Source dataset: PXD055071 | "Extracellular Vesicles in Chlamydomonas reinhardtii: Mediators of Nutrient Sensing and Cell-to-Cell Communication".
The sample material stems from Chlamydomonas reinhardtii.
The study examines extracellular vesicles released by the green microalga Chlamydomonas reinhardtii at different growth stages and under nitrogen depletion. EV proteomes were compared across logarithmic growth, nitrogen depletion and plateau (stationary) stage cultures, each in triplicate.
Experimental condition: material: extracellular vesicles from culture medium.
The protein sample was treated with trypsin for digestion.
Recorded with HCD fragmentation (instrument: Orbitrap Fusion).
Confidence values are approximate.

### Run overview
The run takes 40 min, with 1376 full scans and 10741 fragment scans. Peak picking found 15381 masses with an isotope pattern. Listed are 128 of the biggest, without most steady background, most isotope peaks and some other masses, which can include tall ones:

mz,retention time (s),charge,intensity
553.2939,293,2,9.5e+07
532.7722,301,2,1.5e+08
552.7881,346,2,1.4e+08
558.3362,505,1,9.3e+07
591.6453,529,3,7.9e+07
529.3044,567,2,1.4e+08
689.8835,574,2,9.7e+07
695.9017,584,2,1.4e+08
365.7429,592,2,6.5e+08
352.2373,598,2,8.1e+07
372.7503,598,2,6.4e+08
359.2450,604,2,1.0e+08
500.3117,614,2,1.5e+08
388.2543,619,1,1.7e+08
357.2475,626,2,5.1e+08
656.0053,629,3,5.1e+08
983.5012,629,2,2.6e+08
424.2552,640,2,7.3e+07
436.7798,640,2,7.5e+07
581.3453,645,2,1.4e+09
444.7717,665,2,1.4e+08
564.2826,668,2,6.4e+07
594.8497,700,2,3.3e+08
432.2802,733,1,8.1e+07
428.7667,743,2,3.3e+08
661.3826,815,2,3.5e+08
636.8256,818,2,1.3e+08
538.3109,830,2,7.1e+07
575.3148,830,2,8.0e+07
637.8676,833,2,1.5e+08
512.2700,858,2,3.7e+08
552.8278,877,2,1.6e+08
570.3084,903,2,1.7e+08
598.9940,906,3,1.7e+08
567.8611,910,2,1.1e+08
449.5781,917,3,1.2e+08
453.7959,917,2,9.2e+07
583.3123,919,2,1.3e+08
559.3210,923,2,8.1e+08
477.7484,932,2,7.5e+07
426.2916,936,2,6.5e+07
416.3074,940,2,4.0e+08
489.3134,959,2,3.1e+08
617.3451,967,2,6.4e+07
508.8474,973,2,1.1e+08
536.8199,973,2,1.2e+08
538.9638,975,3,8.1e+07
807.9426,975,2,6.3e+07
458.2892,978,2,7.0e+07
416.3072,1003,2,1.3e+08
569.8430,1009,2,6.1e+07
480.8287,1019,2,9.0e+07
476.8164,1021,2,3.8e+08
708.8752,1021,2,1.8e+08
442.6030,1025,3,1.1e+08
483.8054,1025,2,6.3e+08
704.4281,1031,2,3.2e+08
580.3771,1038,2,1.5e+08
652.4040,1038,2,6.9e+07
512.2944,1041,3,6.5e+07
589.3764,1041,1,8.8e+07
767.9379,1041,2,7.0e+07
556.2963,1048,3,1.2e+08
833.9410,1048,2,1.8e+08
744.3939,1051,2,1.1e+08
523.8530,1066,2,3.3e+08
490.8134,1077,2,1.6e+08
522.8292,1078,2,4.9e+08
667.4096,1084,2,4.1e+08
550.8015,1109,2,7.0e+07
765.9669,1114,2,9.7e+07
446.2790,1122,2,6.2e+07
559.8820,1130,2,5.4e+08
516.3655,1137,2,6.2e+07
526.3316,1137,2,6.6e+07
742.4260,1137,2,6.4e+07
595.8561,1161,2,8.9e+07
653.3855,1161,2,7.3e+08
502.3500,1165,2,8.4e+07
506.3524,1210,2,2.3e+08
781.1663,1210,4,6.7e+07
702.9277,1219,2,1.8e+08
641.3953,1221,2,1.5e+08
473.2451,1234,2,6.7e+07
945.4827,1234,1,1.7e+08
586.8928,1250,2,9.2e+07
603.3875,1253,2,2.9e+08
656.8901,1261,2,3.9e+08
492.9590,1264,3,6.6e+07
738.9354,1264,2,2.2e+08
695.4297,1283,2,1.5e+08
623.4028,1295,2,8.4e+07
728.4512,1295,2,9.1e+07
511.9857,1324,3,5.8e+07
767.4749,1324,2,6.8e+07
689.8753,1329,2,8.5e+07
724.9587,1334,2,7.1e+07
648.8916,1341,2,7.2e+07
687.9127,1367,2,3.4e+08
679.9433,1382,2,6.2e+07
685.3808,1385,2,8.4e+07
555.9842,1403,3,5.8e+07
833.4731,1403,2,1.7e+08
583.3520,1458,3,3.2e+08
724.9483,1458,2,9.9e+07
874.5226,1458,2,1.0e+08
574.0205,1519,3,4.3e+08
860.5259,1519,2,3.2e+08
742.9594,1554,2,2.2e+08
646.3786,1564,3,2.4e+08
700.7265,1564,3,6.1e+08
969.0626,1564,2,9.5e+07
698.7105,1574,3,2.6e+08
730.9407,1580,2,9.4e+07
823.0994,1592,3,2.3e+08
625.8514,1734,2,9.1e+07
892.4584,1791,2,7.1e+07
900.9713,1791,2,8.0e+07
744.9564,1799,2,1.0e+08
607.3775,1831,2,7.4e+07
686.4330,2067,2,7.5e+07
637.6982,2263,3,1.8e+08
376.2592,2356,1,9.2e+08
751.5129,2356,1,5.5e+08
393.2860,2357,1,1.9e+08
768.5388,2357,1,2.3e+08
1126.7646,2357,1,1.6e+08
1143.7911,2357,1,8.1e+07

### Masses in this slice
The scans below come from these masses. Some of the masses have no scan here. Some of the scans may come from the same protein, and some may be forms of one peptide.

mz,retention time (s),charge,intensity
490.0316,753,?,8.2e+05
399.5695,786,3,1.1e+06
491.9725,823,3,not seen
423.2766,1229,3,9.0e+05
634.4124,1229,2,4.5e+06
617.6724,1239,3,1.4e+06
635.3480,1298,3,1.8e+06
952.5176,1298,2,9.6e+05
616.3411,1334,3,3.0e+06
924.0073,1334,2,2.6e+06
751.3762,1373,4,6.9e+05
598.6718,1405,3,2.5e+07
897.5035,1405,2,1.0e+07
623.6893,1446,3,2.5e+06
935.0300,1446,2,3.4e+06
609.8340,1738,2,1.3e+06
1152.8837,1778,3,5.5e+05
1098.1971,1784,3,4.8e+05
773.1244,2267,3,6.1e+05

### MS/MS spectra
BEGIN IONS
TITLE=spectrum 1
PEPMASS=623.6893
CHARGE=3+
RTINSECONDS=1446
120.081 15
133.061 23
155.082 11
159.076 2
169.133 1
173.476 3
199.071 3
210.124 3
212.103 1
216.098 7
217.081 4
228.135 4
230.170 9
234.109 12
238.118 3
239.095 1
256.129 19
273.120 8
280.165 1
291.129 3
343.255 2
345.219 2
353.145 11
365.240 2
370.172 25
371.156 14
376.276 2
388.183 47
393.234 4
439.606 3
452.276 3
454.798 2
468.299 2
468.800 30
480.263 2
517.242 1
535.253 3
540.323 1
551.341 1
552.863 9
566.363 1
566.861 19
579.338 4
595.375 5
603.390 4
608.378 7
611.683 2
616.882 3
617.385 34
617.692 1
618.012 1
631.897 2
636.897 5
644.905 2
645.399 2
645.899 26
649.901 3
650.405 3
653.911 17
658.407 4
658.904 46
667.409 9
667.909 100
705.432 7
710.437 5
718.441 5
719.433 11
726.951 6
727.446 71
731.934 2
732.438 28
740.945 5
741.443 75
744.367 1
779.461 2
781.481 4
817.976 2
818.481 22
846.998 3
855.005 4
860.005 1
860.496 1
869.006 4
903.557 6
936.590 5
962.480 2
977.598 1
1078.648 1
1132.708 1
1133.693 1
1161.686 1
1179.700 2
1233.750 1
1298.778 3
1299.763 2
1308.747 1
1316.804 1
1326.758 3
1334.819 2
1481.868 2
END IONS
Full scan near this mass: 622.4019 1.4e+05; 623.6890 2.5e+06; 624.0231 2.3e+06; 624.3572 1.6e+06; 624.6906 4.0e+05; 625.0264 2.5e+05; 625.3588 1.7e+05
Top hit: (tmt)-YSVK(tmt)PVTTFPGTN - firm, 99%
Annotated peaks:
immonium F	120.081
y1	133.061
internal PG	155.082
internal GT	159.076
y2-18	216.098
y2-17	217.081
cleaved tag	230.170
y2	234.109
internal PGT-18	238.118
internal PGT	256.129
y3-18	273.120
y3	291.129
a1	365.240
y4-18	370.172
y4-17	371.156
y4	388.183
b1	393.234
a2	452.276
b4(2+)	468.800
b2	480.263
y5-18	517.242
y5	535.253
a3	551.341
b6(2+)	566.861
b3	579.338
b7-18(2+)	608.378
b7(2+)	617.385
precursor-18(3+)	617.692
precursor-17(3+)	618.012
b8-18(2+)	658.904
b8(2+)	667.909
b9-18(2+)	732.438
b9(2+)	741.443
b11(2+)	818.481
b12-18(2+)	860.005
b12-17(2+)	860.496
b12(2+)	869.006
b4	936.590
b6	1132.708
b7	1233.750
b8-18	1316.804
b8	1334.819
b9	1481.868

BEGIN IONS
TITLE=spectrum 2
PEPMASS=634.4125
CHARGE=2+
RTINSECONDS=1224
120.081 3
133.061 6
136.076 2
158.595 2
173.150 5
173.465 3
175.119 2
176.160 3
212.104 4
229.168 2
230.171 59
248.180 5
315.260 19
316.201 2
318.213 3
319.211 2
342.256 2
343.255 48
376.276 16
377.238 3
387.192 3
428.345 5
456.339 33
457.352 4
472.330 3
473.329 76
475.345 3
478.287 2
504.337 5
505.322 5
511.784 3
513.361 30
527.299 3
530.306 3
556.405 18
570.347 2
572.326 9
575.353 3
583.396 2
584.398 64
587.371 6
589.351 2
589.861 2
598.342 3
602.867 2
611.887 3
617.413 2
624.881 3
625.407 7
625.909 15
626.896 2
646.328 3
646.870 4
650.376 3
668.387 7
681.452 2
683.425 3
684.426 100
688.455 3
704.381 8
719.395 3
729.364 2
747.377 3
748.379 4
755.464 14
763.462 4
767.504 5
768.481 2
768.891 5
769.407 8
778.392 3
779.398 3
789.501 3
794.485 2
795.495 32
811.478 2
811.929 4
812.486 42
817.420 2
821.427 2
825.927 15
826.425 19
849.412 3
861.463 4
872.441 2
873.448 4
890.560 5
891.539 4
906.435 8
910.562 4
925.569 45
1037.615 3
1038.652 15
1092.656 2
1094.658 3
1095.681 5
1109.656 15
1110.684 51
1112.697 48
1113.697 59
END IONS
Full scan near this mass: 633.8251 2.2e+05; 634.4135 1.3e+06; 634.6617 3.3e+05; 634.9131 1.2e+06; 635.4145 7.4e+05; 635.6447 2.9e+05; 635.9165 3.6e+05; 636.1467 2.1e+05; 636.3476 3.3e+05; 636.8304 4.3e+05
Top hit: (tmt)-LLGAPNPK(tmt) - firm, 99%
Annotated peaks:
internal PN	212.104
cleaved tag	230.171
a1	315.260
b1	343.255
y1	376.276
a2	428.345
b2	456.339
y2	473.329
b3	513.361
a4	556.405
y3-17	570.347
b4	584.398
y3	587.371
precursor-18(2+)	625.407
b5	681.452
y4	684.426
y5	755.464
a6	767.504
b6	795.495
y6	812.486
y7	925.569

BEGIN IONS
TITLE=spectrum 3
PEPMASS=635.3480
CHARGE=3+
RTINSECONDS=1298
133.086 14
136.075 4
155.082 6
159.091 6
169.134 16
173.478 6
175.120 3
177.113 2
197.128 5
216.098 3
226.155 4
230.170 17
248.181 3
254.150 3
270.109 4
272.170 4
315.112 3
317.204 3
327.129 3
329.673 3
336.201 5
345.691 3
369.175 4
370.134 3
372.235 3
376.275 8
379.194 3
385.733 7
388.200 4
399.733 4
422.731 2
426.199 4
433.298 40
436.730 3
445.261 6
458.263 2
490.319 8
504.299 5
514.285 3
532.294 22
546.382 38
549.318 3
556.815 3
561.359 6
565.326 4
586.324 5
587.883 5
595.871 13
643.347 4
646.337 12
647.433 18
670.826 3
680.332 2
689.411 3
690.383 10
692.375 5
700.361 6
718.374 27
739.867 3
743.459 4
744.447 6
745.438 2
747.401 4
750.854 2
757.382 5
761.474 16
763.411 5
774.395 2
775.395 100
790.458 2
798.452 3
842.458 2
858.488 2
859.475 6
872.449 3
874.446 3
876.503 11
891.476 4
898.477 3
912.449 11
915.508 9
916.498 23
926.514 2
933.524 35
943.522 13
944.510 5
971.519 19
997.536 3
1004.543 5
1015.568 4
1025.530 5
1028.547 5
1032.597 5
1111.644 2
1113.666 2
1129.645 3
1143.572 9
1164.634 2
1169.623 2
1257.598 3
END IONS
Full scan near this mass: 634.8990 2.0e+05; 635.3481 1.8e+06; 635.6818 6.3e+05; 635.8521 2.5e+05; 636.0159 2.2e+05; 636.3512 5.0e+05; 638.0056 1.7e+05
Top hit: unassigned

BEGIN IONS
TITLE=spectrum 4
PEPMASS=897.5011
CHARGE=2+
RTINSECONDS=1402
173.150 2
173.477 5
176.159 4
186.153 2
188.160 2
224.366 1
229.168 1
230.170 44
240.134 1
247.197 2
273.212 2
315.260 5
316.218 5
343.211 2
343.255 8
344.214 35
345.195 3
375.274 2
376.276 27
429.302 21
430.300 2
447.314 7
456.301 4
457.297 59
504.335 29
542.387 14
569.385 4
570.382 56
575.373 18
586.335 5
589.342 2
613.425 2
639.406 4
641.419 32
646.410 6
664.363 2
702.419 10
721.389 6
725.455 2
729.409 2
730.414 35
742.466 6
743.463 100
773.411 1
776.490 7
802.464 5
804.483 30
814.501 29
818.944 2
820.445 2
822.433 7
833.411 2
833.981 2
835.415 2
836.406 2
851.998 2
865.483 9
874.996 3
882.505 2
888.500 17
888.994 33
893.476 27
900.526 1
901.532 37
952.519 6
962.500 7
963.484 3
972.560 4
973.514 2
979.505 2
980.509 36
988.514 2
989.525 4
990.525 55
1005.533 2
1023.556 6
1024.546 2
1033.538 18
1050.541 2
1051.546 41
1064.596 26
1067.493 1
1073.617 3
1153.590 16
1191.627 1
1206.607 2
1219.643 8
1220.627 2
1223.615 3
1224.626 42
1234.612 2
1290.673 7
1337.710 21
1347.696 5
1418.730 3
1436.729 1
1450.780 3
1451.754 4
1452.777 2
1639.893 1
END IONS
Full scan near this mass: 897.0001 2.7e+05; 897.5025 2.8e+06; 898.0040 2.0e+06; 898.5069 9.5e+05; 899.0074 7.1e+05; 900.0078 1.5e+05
Top hit: (tmt)-LNIAYPATGC(cam)QK(tmt) - firm, 99%
Annotated peaks:
cleaved tag	230.170
a1	315.260
b1	343.255
y1	376.276
a2	429.302
b2	457.297
y2	504.335
a3	542.387
b3	570.382
a4	613.425
b4	641.419
y3	664.363
y4	721.389
a5	776.490
b5	804.483
y5	822.433
precursor-18(2+)	888.500
precursor-17(2+)	888.994
y6	893.476
b6	901.532
y7	990.525
b8	1073.617
y8	1153.590
y9-18	1206.607
y9	1224.626
b10	1290.673
y10	1337.710
b11	1418.730
y11	1451.754
Another precursor seems to contribute: (tmt)-NILC(cam)YSAPAAGAK(tmt)/2 at m/z 897.50, with y2 447.314, y4 575.373, y5 646.410, b4 730.414, y6 743.463, y7 814.501, b6 980.509, b7 1051.546, y9 1064.596, b9 1219.643, b11 1347.696

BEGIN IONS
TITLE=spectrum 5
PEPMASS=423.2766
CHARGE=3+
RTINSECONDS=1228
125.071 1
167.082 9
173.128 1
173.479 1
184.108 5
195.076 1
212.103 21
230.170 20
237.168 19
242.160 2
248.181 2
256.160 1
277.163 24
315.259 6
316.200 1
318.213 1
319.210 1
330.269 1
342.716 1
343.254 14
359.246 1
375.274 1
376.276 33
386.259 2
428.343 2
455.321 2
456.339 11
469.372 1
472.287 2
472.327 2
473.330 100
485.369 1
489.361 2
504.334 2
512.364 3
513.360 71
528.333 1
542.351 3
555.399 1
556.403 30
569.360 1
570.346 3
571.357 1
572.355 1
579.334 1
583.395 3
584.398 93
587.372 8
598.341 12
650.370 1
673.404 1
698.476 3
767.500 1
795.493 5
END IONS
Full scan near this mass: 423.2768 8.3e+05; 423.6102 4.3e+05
The same neutral mass as scan 2, at another charge and at about the same time. Shared peaks include that scan's b1, b2, b3, b4, b6, y1, y2 and y3.
Top hit: (tmt)-LLGAPNPK(tmt) - firm, 99%
Annotated peaks:
internal PN-28	184.108
internal PN	212.103
cleaved tag	230.170
y2(2+)	237.168
a1	315.259
y4(2+)	342.716
b1	343.254
y1-17	359.246
y1	376.276
a2	428.343
y2-18	455.321
b2	456.339
y2	473.330
a3	485.369
b3	513.360
a4	556.403
y3-18	569.360
y3-17	570.346
b4	584.398
y3	587.372
a6	767.500
b6	795.493

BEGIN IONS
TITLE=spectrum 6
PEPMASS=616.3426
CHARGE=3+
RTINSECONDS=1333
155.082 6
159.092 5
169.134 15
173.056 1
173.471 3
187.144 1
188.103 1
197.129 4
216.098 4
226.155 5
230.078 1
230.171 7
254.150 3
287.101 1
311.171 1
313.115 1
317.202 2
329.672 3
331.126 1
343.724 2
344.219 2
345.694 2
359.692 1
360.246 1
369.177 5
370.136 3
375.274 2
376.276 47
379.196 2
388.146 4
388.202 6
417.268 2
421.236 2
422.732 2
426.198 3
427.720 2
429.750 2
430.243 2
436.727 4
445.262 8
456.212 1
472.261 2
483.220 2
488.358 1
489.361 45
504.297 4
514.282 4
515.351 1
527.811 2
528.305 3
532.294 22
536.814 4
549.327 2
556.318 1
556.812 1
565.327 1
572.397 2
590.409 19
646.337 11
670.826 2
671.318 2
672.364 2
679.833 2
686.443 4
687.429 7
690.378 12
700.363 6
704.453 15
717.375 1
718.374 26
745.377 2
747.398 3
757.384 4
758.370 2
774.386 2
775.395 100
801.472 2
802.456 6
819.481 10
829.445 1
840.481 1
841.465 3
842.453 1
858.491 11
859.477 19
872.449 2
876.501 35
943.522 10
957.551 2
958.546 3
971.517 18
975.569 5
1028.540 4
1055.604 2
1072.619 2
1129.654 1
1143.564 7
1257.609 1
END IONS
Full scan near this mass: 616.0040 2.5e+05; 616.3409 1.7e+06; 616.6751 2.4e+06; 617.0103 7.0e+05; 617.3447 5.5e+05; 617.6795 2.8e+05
Top hit: (tmt)-SQSWGPVGDNTLK(tmt) - firm, 99%
Annotated peaks:
internal GP	155.082
immonium W	159.092
internal PV-28	169.134
internal GD	173.056
internal QS-28	188.103
internal PV	197.129
internal QS	216.098
internal DN	230.078
cleaved tag	230.171
internal GPV	254.150
internal GDN	287.101
internal GPVG	311.171
internal DNT-18	313.115
b1	317.202
internal DNT	331.126
y4-18(2+)	343.724
y4-17(2+)	344.219
internal PVGD	369.177
y1	376.276
internal GDNT	388.146
a2	417.268
y6-18(2+)	429.750
y6-17(2+)	430.243
b2	445.262
internal PVGDN	483.220
y2	489.361
a3	504.297
b3-18	514.282
y8-18(2+)	527.811
y8-17(2+)	528.305
b3	532.294
y8(2+)	536.814
y9-18(2+)	556.318
y9-17(2+)	556.812
y9(2+)	565.327
y3-18	572.397
y3	590.409
y4-18	686.443
y4-17	687.429
a4	690.378
b4-18	700.363
y4	704.453
b4	718.374
a5	747.398
b5-18	757.384
b5-17	758.370
b5	775.395
y5-18	801.472
y5-17	802.456
y5	819.481
y6-18	858.491
y6-17	859.477
b6	872.449
y6	876.501
a7	943.522
y7-18	957.551
y7-17	958.546
b7	971.517
y7	975.569
b8	1028.540
y8-17	1055.604
y8	1072.619
y9	1129.654
b9	1143.564
b10	1257.609

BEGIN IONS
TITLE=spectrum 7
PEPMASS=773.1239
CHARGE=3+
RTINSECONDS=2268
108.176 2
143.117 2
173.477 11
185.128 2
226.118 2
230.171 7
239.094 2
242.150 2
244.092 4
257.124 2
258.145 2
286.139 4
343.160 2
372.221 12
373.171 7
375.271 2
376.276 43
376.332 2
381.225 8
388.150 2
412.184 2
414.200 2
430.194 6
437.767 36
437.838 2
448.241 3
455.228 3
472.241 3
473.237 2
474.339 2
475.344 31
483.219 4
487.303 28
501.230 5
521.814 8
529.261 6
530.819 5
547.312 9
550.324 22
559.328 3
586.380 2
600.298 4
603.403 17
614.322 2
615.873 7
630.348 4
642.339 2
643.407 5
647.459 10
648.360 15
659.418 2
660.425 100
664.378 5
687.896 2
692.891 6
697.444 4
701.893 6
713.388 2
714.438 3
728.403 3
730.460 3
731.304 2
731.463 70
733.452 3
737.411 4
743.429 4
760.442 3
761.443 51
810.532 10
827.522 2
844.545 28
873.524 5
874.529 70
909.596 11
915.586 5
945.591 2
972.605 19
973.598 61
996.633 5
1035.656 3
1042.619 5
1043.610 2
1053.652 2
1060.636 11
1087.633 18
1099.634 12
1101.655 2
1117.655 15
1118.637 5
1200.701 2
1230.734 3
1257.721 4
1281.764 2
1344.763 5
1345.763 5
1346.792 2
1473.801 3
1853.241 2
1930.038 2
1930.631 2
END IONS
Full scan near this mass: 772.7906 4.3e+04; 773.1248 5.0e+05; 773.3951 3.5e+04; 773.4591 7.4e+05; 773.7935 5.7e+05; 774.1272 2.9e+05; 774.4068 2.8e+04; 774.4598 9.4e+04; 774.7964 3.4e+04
Top hit: (tmt)-M(ox)AVTLLVSGIDGALAGQVK(tmt) - firm, 99%
Annotated peaks:
internal AL	185.128
cleaved tag	230.171
internal GAL	242.150
internal DGA	244.092
internal AGQ	257.124
internal SGI	258.145
internal GID	286.139
internal GIDG	343.160
internal SGID	373.171
y1	376.276
b2	448.241
y2	475.344
b3	547.312
y3-17	586.380
y3	603.403
b4-18	630.348
b4	648.360
y4	660.425
y12-17(2+)	664.378
b5-64	697.444
y5-17	714.438
y5	731.463
a5	733.452
b5-18	743.429
b5	761.443
b6-64	810.532
y6-17	827.522
y6	844.545
b6	874.529
b7-64	909.596
y7	915.586
y8	972.605
b7	973.598
b8-64	996.633
b8-18	1042.619
b9-64	1053.652
b8	1060.636
y9	1087.633
b9-18	1099.634
b9	1117.655
b10	1230.734
b11-64	1281.764
y12	1344.763
b11	1345.763

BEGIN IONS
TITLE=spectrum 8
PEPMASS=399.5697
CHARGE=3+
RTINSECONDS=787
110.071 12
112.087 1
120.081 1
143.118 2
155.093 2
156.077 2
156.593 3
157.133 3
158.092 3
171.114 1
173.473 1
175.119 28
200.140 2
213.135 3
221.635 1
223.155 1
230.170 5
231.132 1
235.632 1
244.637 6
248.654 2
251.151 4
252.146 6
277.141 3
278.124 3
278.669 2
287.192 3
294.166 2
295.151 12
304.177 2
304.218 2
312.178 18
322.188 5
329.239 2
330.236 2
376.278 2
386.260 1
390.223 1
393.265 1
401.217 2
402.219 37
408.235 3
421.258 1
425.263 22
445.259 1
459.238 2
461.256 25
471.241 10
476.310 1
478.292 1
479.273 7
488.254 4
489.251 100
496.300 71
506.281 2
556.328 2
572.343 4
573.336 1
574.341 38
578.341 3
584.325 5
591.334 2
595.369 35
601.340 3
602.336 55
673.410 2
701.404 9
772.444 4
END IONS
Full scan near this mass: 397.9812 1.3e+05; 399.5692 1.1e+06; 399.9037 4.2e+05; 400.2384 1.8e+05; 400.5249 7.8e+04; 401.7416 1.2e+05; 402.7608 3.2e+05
Top hit: (tmt)-GDSIVALHR - firm, 99%
Annotated peaks:
immonium H	110.071
immonium R-17	112.087
internal VA-28	143.118
y2(2+)	156.593
y1-17	158.092
internal VA	171.114
y1	175.119
y3(2+)	213.135
internal LH-28	223.155
cleaved tag	230.170
y4(2+)	248.654
internal LH	251.151
b1	287.192
y2-18	294.166
y2-17	295.151
y8(3+)	304.177
y2	312.178
internal ALH	322.188
b2	402.219
y3-17	408.235
internal VALH	421.258
y3	425.263
a3	461.256
b3-18	471.241
y4-18	478.292
y4-17	479.273
b3	489.251
y4	496.300
a4	574.341
y5-17	578.341
b4-18	584.325
y5	595.369
b4	602.336
a5	673.410
b5	701.404
b6	772.444

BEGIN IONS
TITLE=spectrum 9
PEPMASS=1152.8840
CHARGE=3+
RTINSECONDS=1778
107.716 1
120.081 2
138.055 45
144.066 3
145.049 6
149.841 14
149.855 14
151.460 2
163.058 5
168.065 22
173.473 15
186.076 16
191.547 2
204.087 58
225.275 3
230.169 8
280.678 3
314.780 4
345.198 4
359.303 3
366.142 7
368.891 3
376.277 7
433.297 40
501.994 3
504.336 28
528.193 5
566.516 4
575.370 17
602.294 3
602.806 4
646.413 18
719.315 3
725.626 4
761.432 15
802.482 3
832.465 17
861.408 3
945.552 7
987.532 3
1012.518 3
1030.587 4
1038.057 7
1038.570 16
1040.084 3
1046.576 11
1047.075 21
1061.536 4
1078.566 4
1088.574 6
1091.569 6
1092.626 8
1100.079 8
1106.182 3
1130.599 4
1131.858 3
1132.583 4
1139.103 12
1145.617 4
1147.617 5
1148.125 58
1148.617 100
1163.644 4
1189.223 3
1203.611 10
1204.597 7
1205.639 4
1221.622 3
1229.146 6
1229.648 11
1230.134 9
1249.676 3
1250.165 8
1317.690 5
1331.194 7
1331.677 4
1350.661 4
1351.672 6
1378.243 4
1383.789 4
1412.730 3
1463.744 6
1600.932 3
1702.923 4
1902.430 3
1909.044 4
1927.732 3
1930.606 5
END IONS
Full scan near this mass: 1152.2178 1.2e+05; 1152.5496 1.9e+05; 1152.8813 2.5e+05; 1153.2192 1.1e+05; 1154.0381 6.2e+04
Top hit: (tmt)-DLGNQTAAFLADAAAGK(tmt) carrying about 1362 Da of N-glycan of unsettled composition, taking the precursor as the M+2 isotope peak - good, 90%
Annotated peaks:
immonium F	120.081
HexNAc fragment oxonium	138.055
HexNAc fragment oxonium	144.066
HexNAc-2H2O oxonium	168.065
HexNAc-H2O oxonium	186.076
HexNAc oxonium	204.087
cleaved tag	230.169
b1	345.198
HexHexNAc oxonium	366.142
y1	376.277
y2	433.297
y3	504.336
Hex2HexNAc oxonium	528.193
y4	575.370
y5	646.413
y6	761.432
y7	832.465
y8	945.552
Y0(2+)	1046.576
Y0(2+) iso1	1047.075
y9	1092.626
b9	1147.617
Y1(2+)	1148.125
Y1(2+) iso1	1148.617
y10	1163.644
Y2(2+)	1249.676

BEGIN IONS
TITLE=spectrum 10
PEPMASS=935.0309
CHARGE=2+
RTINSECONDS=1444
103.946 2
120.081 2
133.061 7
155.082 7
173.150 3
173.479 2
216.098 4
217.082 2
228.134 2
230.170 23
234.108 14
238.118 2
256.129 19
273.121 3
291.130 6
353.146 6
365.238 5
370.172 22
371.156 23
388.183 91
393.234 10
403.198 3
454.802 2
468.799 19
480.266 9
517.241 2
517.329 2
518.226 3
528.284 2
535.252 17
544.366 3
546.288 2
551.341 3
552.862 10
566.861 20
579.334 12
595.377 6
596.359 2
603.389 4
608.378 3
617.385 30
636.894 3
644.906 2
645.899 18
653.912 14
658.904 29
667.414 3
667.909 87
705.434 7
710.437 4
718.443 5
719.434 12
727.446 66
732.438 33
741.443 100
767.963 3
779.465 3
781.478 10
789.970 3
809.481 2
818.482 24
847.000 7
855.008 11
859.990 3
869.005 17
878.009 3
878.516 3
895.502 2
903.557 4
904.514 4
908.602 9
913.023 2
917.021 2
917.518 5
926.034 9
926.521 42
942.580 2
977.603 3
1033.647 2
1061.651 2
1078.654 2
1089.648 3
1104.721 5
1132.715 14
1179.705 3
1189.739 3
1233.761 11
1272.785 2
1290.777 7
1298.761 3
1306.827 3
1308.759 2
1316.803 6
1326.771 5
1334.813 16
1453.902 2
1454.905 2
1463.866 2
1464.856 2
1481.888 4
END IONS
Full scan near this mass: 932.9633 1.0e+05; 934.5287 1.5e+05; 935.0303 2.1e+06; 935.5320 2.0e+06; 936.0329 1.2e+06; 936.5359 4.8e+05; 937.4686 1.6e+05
The same neutral mass as scan 1, in a different charge state and at about the same time. The peaks in common include that scan's b9(2+), b11(2+), b12(2+), y1, y2, y3, y4 and y5.
Top hit: (tmt)-YSVK(tmt)PVTTFPGTN - firm, 99%
Annotated peaks:
immonium F	120.081
y1	133.061
internal PG	155.082
y2-18	216.098
y2-17	217.082
cleaved tag	230.170
y2	234.108
internal PGT-18	238.118
internal PGT	256.129
y3-18	273.121
y3	291.130
a1	365.238
y4-18	370.172
y4-17	371.156
y4	388.183
b1	393.234
internal TFPG	403.198
b2	480.266
y5-18	517.241
y5-17	518.226
y5	535.252
internal SVK(tmt)	544.366
a3	551.341
b6(2+)	566.861
b3	579.334
b7-18(2+)	608.378
b7(2+)	617.385
b8-18(2+)	658.904
b8(2+)	667.909
b9-18(2+)	732.438
b9(2+)	741.443
b10(2+)	789.970
b11-18(2+)	809.481
b11(2+)	818.482
b12(2+)	869.005
precursor-18(2+)	926.034
precursor-17(2+)	926.521
b5	1033.647
a6	1104.721
b6	1132.715
b7	1233.761
b8-18	1316.803
b8	1334.813
b9-18	1463.866
b9-17	1464.856
b9	1481.888

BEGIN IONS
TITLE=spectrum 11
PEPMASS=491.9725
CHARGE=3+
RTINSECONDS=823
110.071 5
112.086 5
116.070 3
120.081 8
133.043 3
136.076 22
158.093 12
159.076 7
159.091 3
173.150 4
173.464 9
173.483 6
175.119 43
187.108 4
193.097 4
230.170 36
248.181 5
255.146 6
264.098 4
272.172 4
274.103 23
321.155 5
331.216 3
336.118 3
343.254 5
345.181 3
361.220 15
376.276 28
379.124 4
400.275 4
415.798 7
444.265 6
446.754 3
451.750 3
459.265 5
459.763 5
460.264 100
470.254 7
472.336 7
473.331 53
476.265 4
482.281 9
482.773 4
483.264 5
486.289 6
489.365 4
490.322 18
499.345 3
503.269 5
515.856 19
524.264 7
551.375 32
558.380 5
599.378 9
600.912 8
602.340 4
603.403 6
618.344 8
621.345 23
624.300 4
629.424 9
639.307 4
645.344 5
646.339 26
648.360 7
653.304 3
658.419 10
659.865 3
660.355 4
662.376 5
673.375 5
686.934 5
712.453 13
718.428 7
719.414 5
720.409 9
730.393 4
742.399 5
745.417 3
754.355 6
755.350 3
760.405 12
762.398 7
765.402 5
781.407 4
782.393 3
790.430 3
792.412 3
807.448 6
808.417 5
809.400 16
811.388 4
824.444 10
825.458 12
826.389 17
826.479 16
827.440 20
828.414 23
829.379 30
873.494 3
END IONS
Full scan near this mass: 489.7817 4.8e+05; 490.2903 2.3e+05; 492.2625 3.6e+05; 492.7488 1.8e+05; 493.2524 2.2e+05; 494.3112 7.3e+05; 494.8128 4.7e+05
Top hit: TGDVASLK(tmt)PK(tmt) - firm, 99%
Annotated peaks:
b2	159.076
cleaved tag	230.170
b3	274.103
y1	376.276
y3(2+)	415.798
y4(2+)	472.336
y2	473.331
y5(2+)	515.856
y6(2+)	551.375
internal SLK(tmt)	558.380
y7(2+)	600.912
internal ASLK(tmt)	629.424
y8(2+)	658.419
y9(2+)	686.934

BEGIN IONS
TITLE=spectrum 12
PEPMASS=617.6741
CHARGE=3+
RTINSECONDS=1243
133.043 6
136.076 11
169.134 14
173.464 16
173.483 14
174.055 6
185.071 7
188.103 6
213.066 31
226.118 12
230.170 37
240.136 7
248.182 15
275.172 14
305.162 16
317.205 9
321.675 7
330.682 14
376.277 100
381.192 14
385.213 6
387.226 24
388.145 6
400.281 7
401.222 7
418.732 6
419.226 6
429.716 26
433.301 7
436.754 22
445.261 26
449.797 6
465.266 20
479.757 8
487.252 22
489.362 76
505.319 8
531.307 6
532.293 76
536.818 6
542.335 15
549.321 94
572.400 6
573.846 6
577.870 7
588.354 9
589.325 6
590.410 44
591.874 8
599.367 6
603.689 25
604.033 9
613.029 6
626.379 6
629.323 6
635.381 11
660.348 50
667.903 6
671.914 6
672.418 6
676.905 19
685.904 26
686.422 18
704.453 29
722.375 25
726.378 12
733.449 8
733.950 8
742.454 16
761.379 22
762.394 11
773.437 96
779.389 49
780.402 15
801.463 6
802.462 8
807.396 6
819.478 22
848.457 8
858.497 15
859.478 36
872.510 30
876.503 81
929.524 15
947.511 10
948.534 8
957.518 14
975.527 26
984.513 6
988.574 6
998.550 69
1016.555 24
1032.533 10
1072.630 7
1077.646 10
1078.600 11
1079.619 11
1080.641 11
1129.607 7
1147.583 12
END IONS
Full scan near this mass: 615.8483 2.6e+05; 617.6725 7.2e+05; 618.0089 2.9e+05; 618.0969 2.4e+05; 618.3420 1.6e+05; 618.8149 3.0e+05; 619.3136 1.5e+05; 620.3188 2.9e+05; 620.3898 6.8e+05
Relative to scan 6, the neutral mass is about 3.99 Da heavier. Shared peaks include that scan's y1, y2, y3, y4, y5, y6, y8 and y8(2+). Moved by the same mass: scan 6's b4 to 722.375, b5 to 779.389, b7 to 975.527, b8 to 1032.533.
Top hit: (tmt)-SQSW(kyn)GPVGDNTLK(tmt) - good, 90%
Annotated peaks:
cleaved tag	230.170
b1	317.205
y1	376.277
internal GDNT	388.145
b2	445.261
y2	489.362
b3	532.293
y8(2+)	536.818
y3-18	572.400
y3	590.410
y4	704.453
b4	722.375
b5-18	761.379
b5	779.389
y5-18	801.463
y5-17	802.462
y5	819.478
y6-18	858.497
y6-17	859.478
y6	876.503
b7-18	957.518
b7	975.527
b8	1032.533
y8	1072.630

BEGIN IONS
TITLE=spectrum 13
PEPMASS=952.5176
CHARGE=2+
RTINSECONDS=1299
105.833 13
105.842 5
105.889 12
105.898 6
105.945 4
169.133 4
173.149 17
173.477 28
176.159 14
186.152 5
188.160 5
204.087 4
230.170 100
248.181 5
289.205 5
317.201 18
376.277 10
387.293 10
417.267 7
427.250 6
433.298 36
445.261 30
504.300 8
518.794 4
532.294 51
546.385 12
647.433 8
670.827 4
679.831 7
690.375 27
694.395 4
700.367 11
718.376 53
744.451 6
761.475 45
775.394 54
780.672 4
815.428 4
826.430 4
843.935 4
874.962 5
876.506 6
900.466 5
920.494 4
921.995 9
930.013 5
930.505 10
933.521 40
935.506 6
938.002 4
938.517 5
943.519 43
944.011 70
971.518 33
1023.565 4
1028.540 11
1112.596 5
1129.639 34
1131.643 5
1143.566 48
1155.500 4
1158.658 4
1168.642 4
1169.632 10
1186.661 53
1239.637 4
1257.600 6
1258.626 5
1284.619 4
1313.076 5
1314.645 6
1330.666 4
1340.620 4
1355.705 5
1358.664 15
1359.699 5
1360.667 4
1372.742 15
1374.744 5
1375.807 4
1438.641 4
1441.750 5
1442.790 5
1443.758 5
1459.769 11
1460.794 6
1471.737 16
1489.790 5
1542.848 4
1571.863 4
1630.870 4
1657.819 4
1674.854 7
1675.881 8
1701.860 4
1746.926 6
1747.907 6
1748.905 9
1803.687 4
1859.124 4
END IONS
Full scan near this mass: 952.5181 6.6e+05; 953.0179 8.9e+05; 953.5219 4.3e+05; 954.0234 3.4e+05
Top hit: none found

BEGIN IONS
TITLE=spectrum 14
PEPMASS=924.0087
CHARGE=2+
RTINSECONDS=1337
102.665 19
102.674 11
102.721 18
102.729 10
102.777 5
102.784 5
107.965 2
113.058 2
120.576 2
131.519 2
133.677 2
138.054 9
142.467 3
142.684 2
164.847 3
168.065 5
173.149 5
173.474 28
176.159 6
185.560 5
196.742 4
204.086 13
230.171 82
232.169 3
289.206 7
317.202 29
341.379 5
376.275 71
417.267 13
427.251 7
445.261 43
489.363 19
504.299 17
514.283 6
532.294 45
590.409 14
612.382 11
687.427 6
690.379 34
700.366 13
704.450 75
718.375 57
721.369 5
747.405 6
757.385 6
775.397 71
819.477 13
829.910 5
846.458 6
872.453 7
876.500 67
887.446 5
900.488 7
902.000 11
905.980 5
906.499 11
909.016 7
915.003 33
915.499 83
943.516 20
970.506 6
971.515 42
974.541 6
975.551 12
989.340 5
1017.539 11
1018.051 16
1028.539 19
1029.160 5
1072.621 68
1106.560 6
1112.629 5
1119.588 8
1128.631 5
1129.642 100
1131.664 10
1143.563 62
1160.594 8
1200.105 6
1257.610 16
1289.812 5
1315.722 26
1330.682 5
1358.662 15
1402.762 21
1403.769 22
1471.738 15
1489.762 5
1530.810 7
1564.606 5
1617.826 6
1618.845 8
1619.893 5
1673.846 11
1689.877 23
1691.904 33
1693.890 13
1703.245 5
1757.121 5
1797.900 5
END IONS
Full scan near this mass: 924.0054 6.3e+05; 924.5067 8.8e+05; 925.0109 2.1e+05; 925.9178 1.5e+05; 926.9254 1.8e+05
The same neutral mass as scan 6, in a different charge state and at about the same time. The peaks in common include scan 6's y1, y2, y3, y4, y5, y6, y8 and y9.
Top hit: (tmt)-SQSWGPVGDNTLK(tmt) - firm, 99%
Annotated peaks:
cleaved tag	230.171
a1	289.206
b1	317.202
y1	376.275
a2	417.267
b2-18	427.251
b2	445.261
y2	489.363
a3	504.299
b3-18	514.283
b3	532.294
y3	590.409
y4-17	687.427
a4	690.379
b4-18	700.366
y4	704.450
b4	718.375
a5	747.405
b5-18	757.385
b5	775.397
y5	819.477
b6	872.453
y6	876.500
precursor-18(2+)	915.003
precursor-17(2+)	915.499
a7	943.516
b7	971.515
b8	1028.539
y8	1072.621
y9	1129.642
b9	1143.563
b10	1257.610
y10	1315.722
b11	1358.662
y11	1402.762
y11 iso1	1403.769
b12	1471.738
y12	1530.810

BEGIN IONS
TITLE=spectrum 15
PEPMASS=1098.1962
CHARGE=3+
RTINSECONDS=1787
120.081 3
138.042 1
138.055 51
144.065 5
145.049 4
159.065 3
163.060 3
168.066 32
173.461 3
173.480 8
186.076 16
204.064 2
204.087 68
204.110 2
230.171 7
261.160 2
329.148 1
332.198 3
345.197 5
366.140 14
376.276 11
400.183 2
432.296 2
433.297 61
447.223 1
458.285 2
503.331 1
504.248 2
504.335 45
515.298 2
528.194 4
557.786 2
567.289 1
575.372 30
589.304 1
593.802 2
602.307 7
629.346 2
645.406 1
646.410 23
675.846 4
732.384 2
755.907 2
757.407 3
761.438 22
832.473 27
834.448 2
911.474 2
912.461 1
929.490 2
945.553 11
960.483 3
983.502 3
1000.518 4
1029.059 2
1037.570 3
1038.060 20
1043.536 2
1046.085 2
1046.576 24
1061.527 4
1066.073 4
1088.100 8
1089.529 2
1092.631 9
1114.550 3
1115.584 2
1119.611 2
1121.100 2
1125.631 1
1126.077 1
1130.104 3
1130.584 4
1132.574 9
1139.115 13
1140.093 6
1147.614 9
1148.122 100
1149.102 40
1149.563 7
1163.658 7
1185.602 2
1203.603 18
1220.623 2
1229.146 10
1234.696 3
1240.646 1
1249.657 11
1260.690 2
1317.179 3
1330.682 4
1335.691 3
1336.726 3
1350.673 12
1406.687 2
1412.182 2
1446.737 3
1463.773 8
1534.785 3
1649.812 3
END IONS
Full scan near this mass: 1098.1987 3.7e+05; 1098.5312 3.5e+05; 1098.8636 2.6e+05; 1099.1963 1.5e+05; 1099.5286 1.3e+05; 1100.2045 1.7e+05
Top hit: (tmt)-DLGNQTAAFLADAAAGK(tmt) with an N-glycan of about 1200 Da, composition not settled - good, 90%
Annotated peaks:
immonium F	120.081
HexNAc fragment oxonium	138.055
HexNAc fragment oxonium	144.065
HexNAc-2H2O oxonium	168.066
HexNAc-H2O oxonium	186.076
HexNAc oxonium	204.087
cleaved tag	230.171
internal FL	261.160
internal ADAA	329.148
internal AFL	332.198
b1	345.197
HexHexNAc oxonium	366.140
y1	376.276
y2	433.297
internal FLAD	447.223
b2	458.285
y3	504.335
b3	515.298
Hex2HexNAc oxonium	528.194
y4	575.372
b4	629.346
y5	646.410
b5	757.407
y6	761.438
y7	832.473
b7-18	911.474
b7-17	912.461
b7	929.490
y8	945.553
b8-17	983.502
b8	1000.518
Y0(2+)	1046.576
y9	1092.631
b9-17	1130.584
b9	1147.614
Y1(2+)	1148.122
y10	1163.658
y11	1234.696
Y2(2+)	1249.657
b10	1260.690
Y3(2+)	1330.682
b12	1446.737

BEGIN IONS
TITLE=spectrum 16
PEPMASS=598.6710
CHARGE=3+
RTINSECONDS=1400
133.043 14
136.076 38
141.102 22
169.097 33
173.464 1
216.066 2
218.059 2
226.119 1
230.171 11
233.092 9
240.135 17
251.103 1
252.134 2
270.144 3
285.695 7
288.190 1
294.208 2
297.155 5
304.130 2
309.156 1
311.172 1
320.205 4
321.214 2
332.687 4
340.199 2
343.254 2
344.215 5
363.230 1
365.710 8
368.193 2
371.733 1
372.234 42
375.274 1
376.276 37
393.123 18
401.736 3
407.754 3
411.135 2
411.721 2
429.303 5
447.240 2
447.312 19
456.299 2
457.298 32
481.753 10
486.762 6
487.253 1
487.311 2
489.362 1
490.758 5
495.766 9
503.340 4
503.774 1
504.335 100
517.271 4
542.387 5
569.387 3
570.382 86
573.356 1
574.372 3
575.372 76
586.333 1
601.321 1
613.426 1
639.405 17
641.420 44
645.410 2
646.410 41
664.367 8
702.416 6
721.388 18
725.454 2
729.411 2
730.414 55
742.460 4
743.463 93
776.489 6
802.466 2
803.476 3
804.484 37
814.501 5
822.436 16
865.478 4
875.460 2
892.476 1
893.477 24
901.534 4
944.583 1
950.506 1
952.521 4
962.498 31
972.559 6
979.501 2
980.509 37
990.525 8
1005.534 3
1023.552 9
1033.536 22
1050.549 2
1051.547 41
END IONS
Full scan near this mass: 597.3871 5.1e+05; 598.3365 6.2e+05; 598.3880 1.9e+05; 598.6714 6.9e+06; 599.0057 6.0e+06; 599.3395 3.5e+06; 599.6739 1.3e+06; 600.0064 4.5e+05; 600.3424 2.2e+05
Same neutral mass as scan 4, in a different charge state and at about the same time. Shared peaks include scan 4's b6, y1, y2, y3, y4, y5, y6 and y7.
Top hit: (tmt)-LNIAYPATGC(cam)QK(tmt) - firm, 99%
Annotated peaks:
immonium C(cam)	133.043
immonium Y	136.076
cleaved tag	230.171
internal PAT-18	252.134
internal PAT	270.144
y3(2+)	332.687
b1	343.254
y1	376.276
y5(2+)	411.721
a2	429.303
y6(2+)	447.240
b2	457.298
y7-18(2+)	486.762
y7-17(2+)	487.253
y2-17	487.311
y7(2+)	495.766
y2	504.335
a3	542.387
b3	570.382
a4	613.426
b4	641.420
y3	664.367
y4	721.388
a5	776.489
b5	804.484
y5	822.436
y6-18	875.460
y6	893.477
b6	901.534
y7	990.525
Another precursor seems to contribute: (tmt)-NILC(cam)YSAPAAGAK(tmt)/3 at m/z 598.67, with y2 447.312, y4 575.372, y5 646.410, b4 730.414, y6 743.463, y7 814.501, b6 980.509, b7 1051.547

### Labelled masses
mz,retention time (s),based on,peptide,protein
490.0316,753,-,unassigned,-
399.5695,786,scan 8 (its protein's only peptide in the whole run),(tmt)-GDSIVALHR,Pyruvate kinase (A8IVR6) (rests on one peptide)
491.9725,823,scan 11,TGDVASLK(tmt)PK(tmt),Pherophorin domain-containing protein (A0A2K3DT03)
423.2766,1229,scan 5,(tmt)-LLGAPNPK(tmt),Uncharacterized protein (A8J3V5)
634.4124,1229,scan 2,(tmt)-LLGAPNPK(tmt),Uncharacterized protein (A8J3V5)
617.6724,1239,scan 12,(tmt)-SQSW(kyn)GPVGDNTLK(tmt),Pherophorin domain-containing protein (A0A2K3DT03)
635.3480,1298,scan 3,unassigned,-
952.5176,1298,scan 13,unassigned,-
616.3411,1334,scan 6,(tmt)-SQSWGPVGDNTLK(tmt),Pherophorin domain-containing protein (A0A2K3DT03)
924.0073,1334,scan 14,(tmt)-SQSWGPVGDNTLK(tmt),Pherophorin domain-containing protein (A0A2K3DT03)
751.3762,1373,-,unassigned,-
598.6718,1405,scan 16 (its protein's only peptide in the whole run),(tmt)-LNIAYPATGC(cam)QK(tmt),40S ribosomal protein S6 (A8J1G8) (rests on one peptide)
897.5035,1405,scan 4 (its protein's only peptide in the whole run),(tmt)-LNIAYPATGC(cam)QK(tmt),40S ribosomal protein S6 (A8J1G8) (rests on one peptide)
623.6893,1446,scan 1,(tmt)-YSVK(tmt)PVTTFPGTN,Pherophorin domain-containing protein (A0A2K3DT03)
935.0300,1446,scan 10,(tmt)-YSVK(tmt)PVTTFPGTN,Pherophorin domain-containing protein (A0A2K3DT03)
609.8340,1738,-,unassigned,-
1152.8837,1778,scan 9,"(tmt)-DLGNQTAAFLADAAAGK(tmt) with an N-glycan of about 1362 Da, composition not settled, taking the precursor as the M+2 isotope peak",Uncharacterized protein (A8J3V5)
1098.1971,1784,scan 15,"(tmt)-DLGNQTAAFLADAAAGK(tmt) with an N-glycan of about 1200 Da, composition not settled",Uncharacterized protein (A8J3V5)
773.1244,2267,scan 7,(tmt)-M(ox)AVTLLVSGIDGALAGQVK(tmt),Uncharacterized protein (A8J3V5)

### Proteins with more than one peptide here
- Scans 1, 6, 10, 11, 12 and 14: 3 peptides of Pherophorin domain-containing protein (CHLRE_05g238650v5, A0A2K3DT03). These scans cover residues 53-65, 489-501 and 509-518 of its 558 residues.
- Scans 2, 5, 7, 9 and 15: 3 peptides of Uncharacterized protein (CHLRE_16g680300v5, A8J3V5). These scans cover residues 52-59, 114-130 and 226-244 of its 351 residues.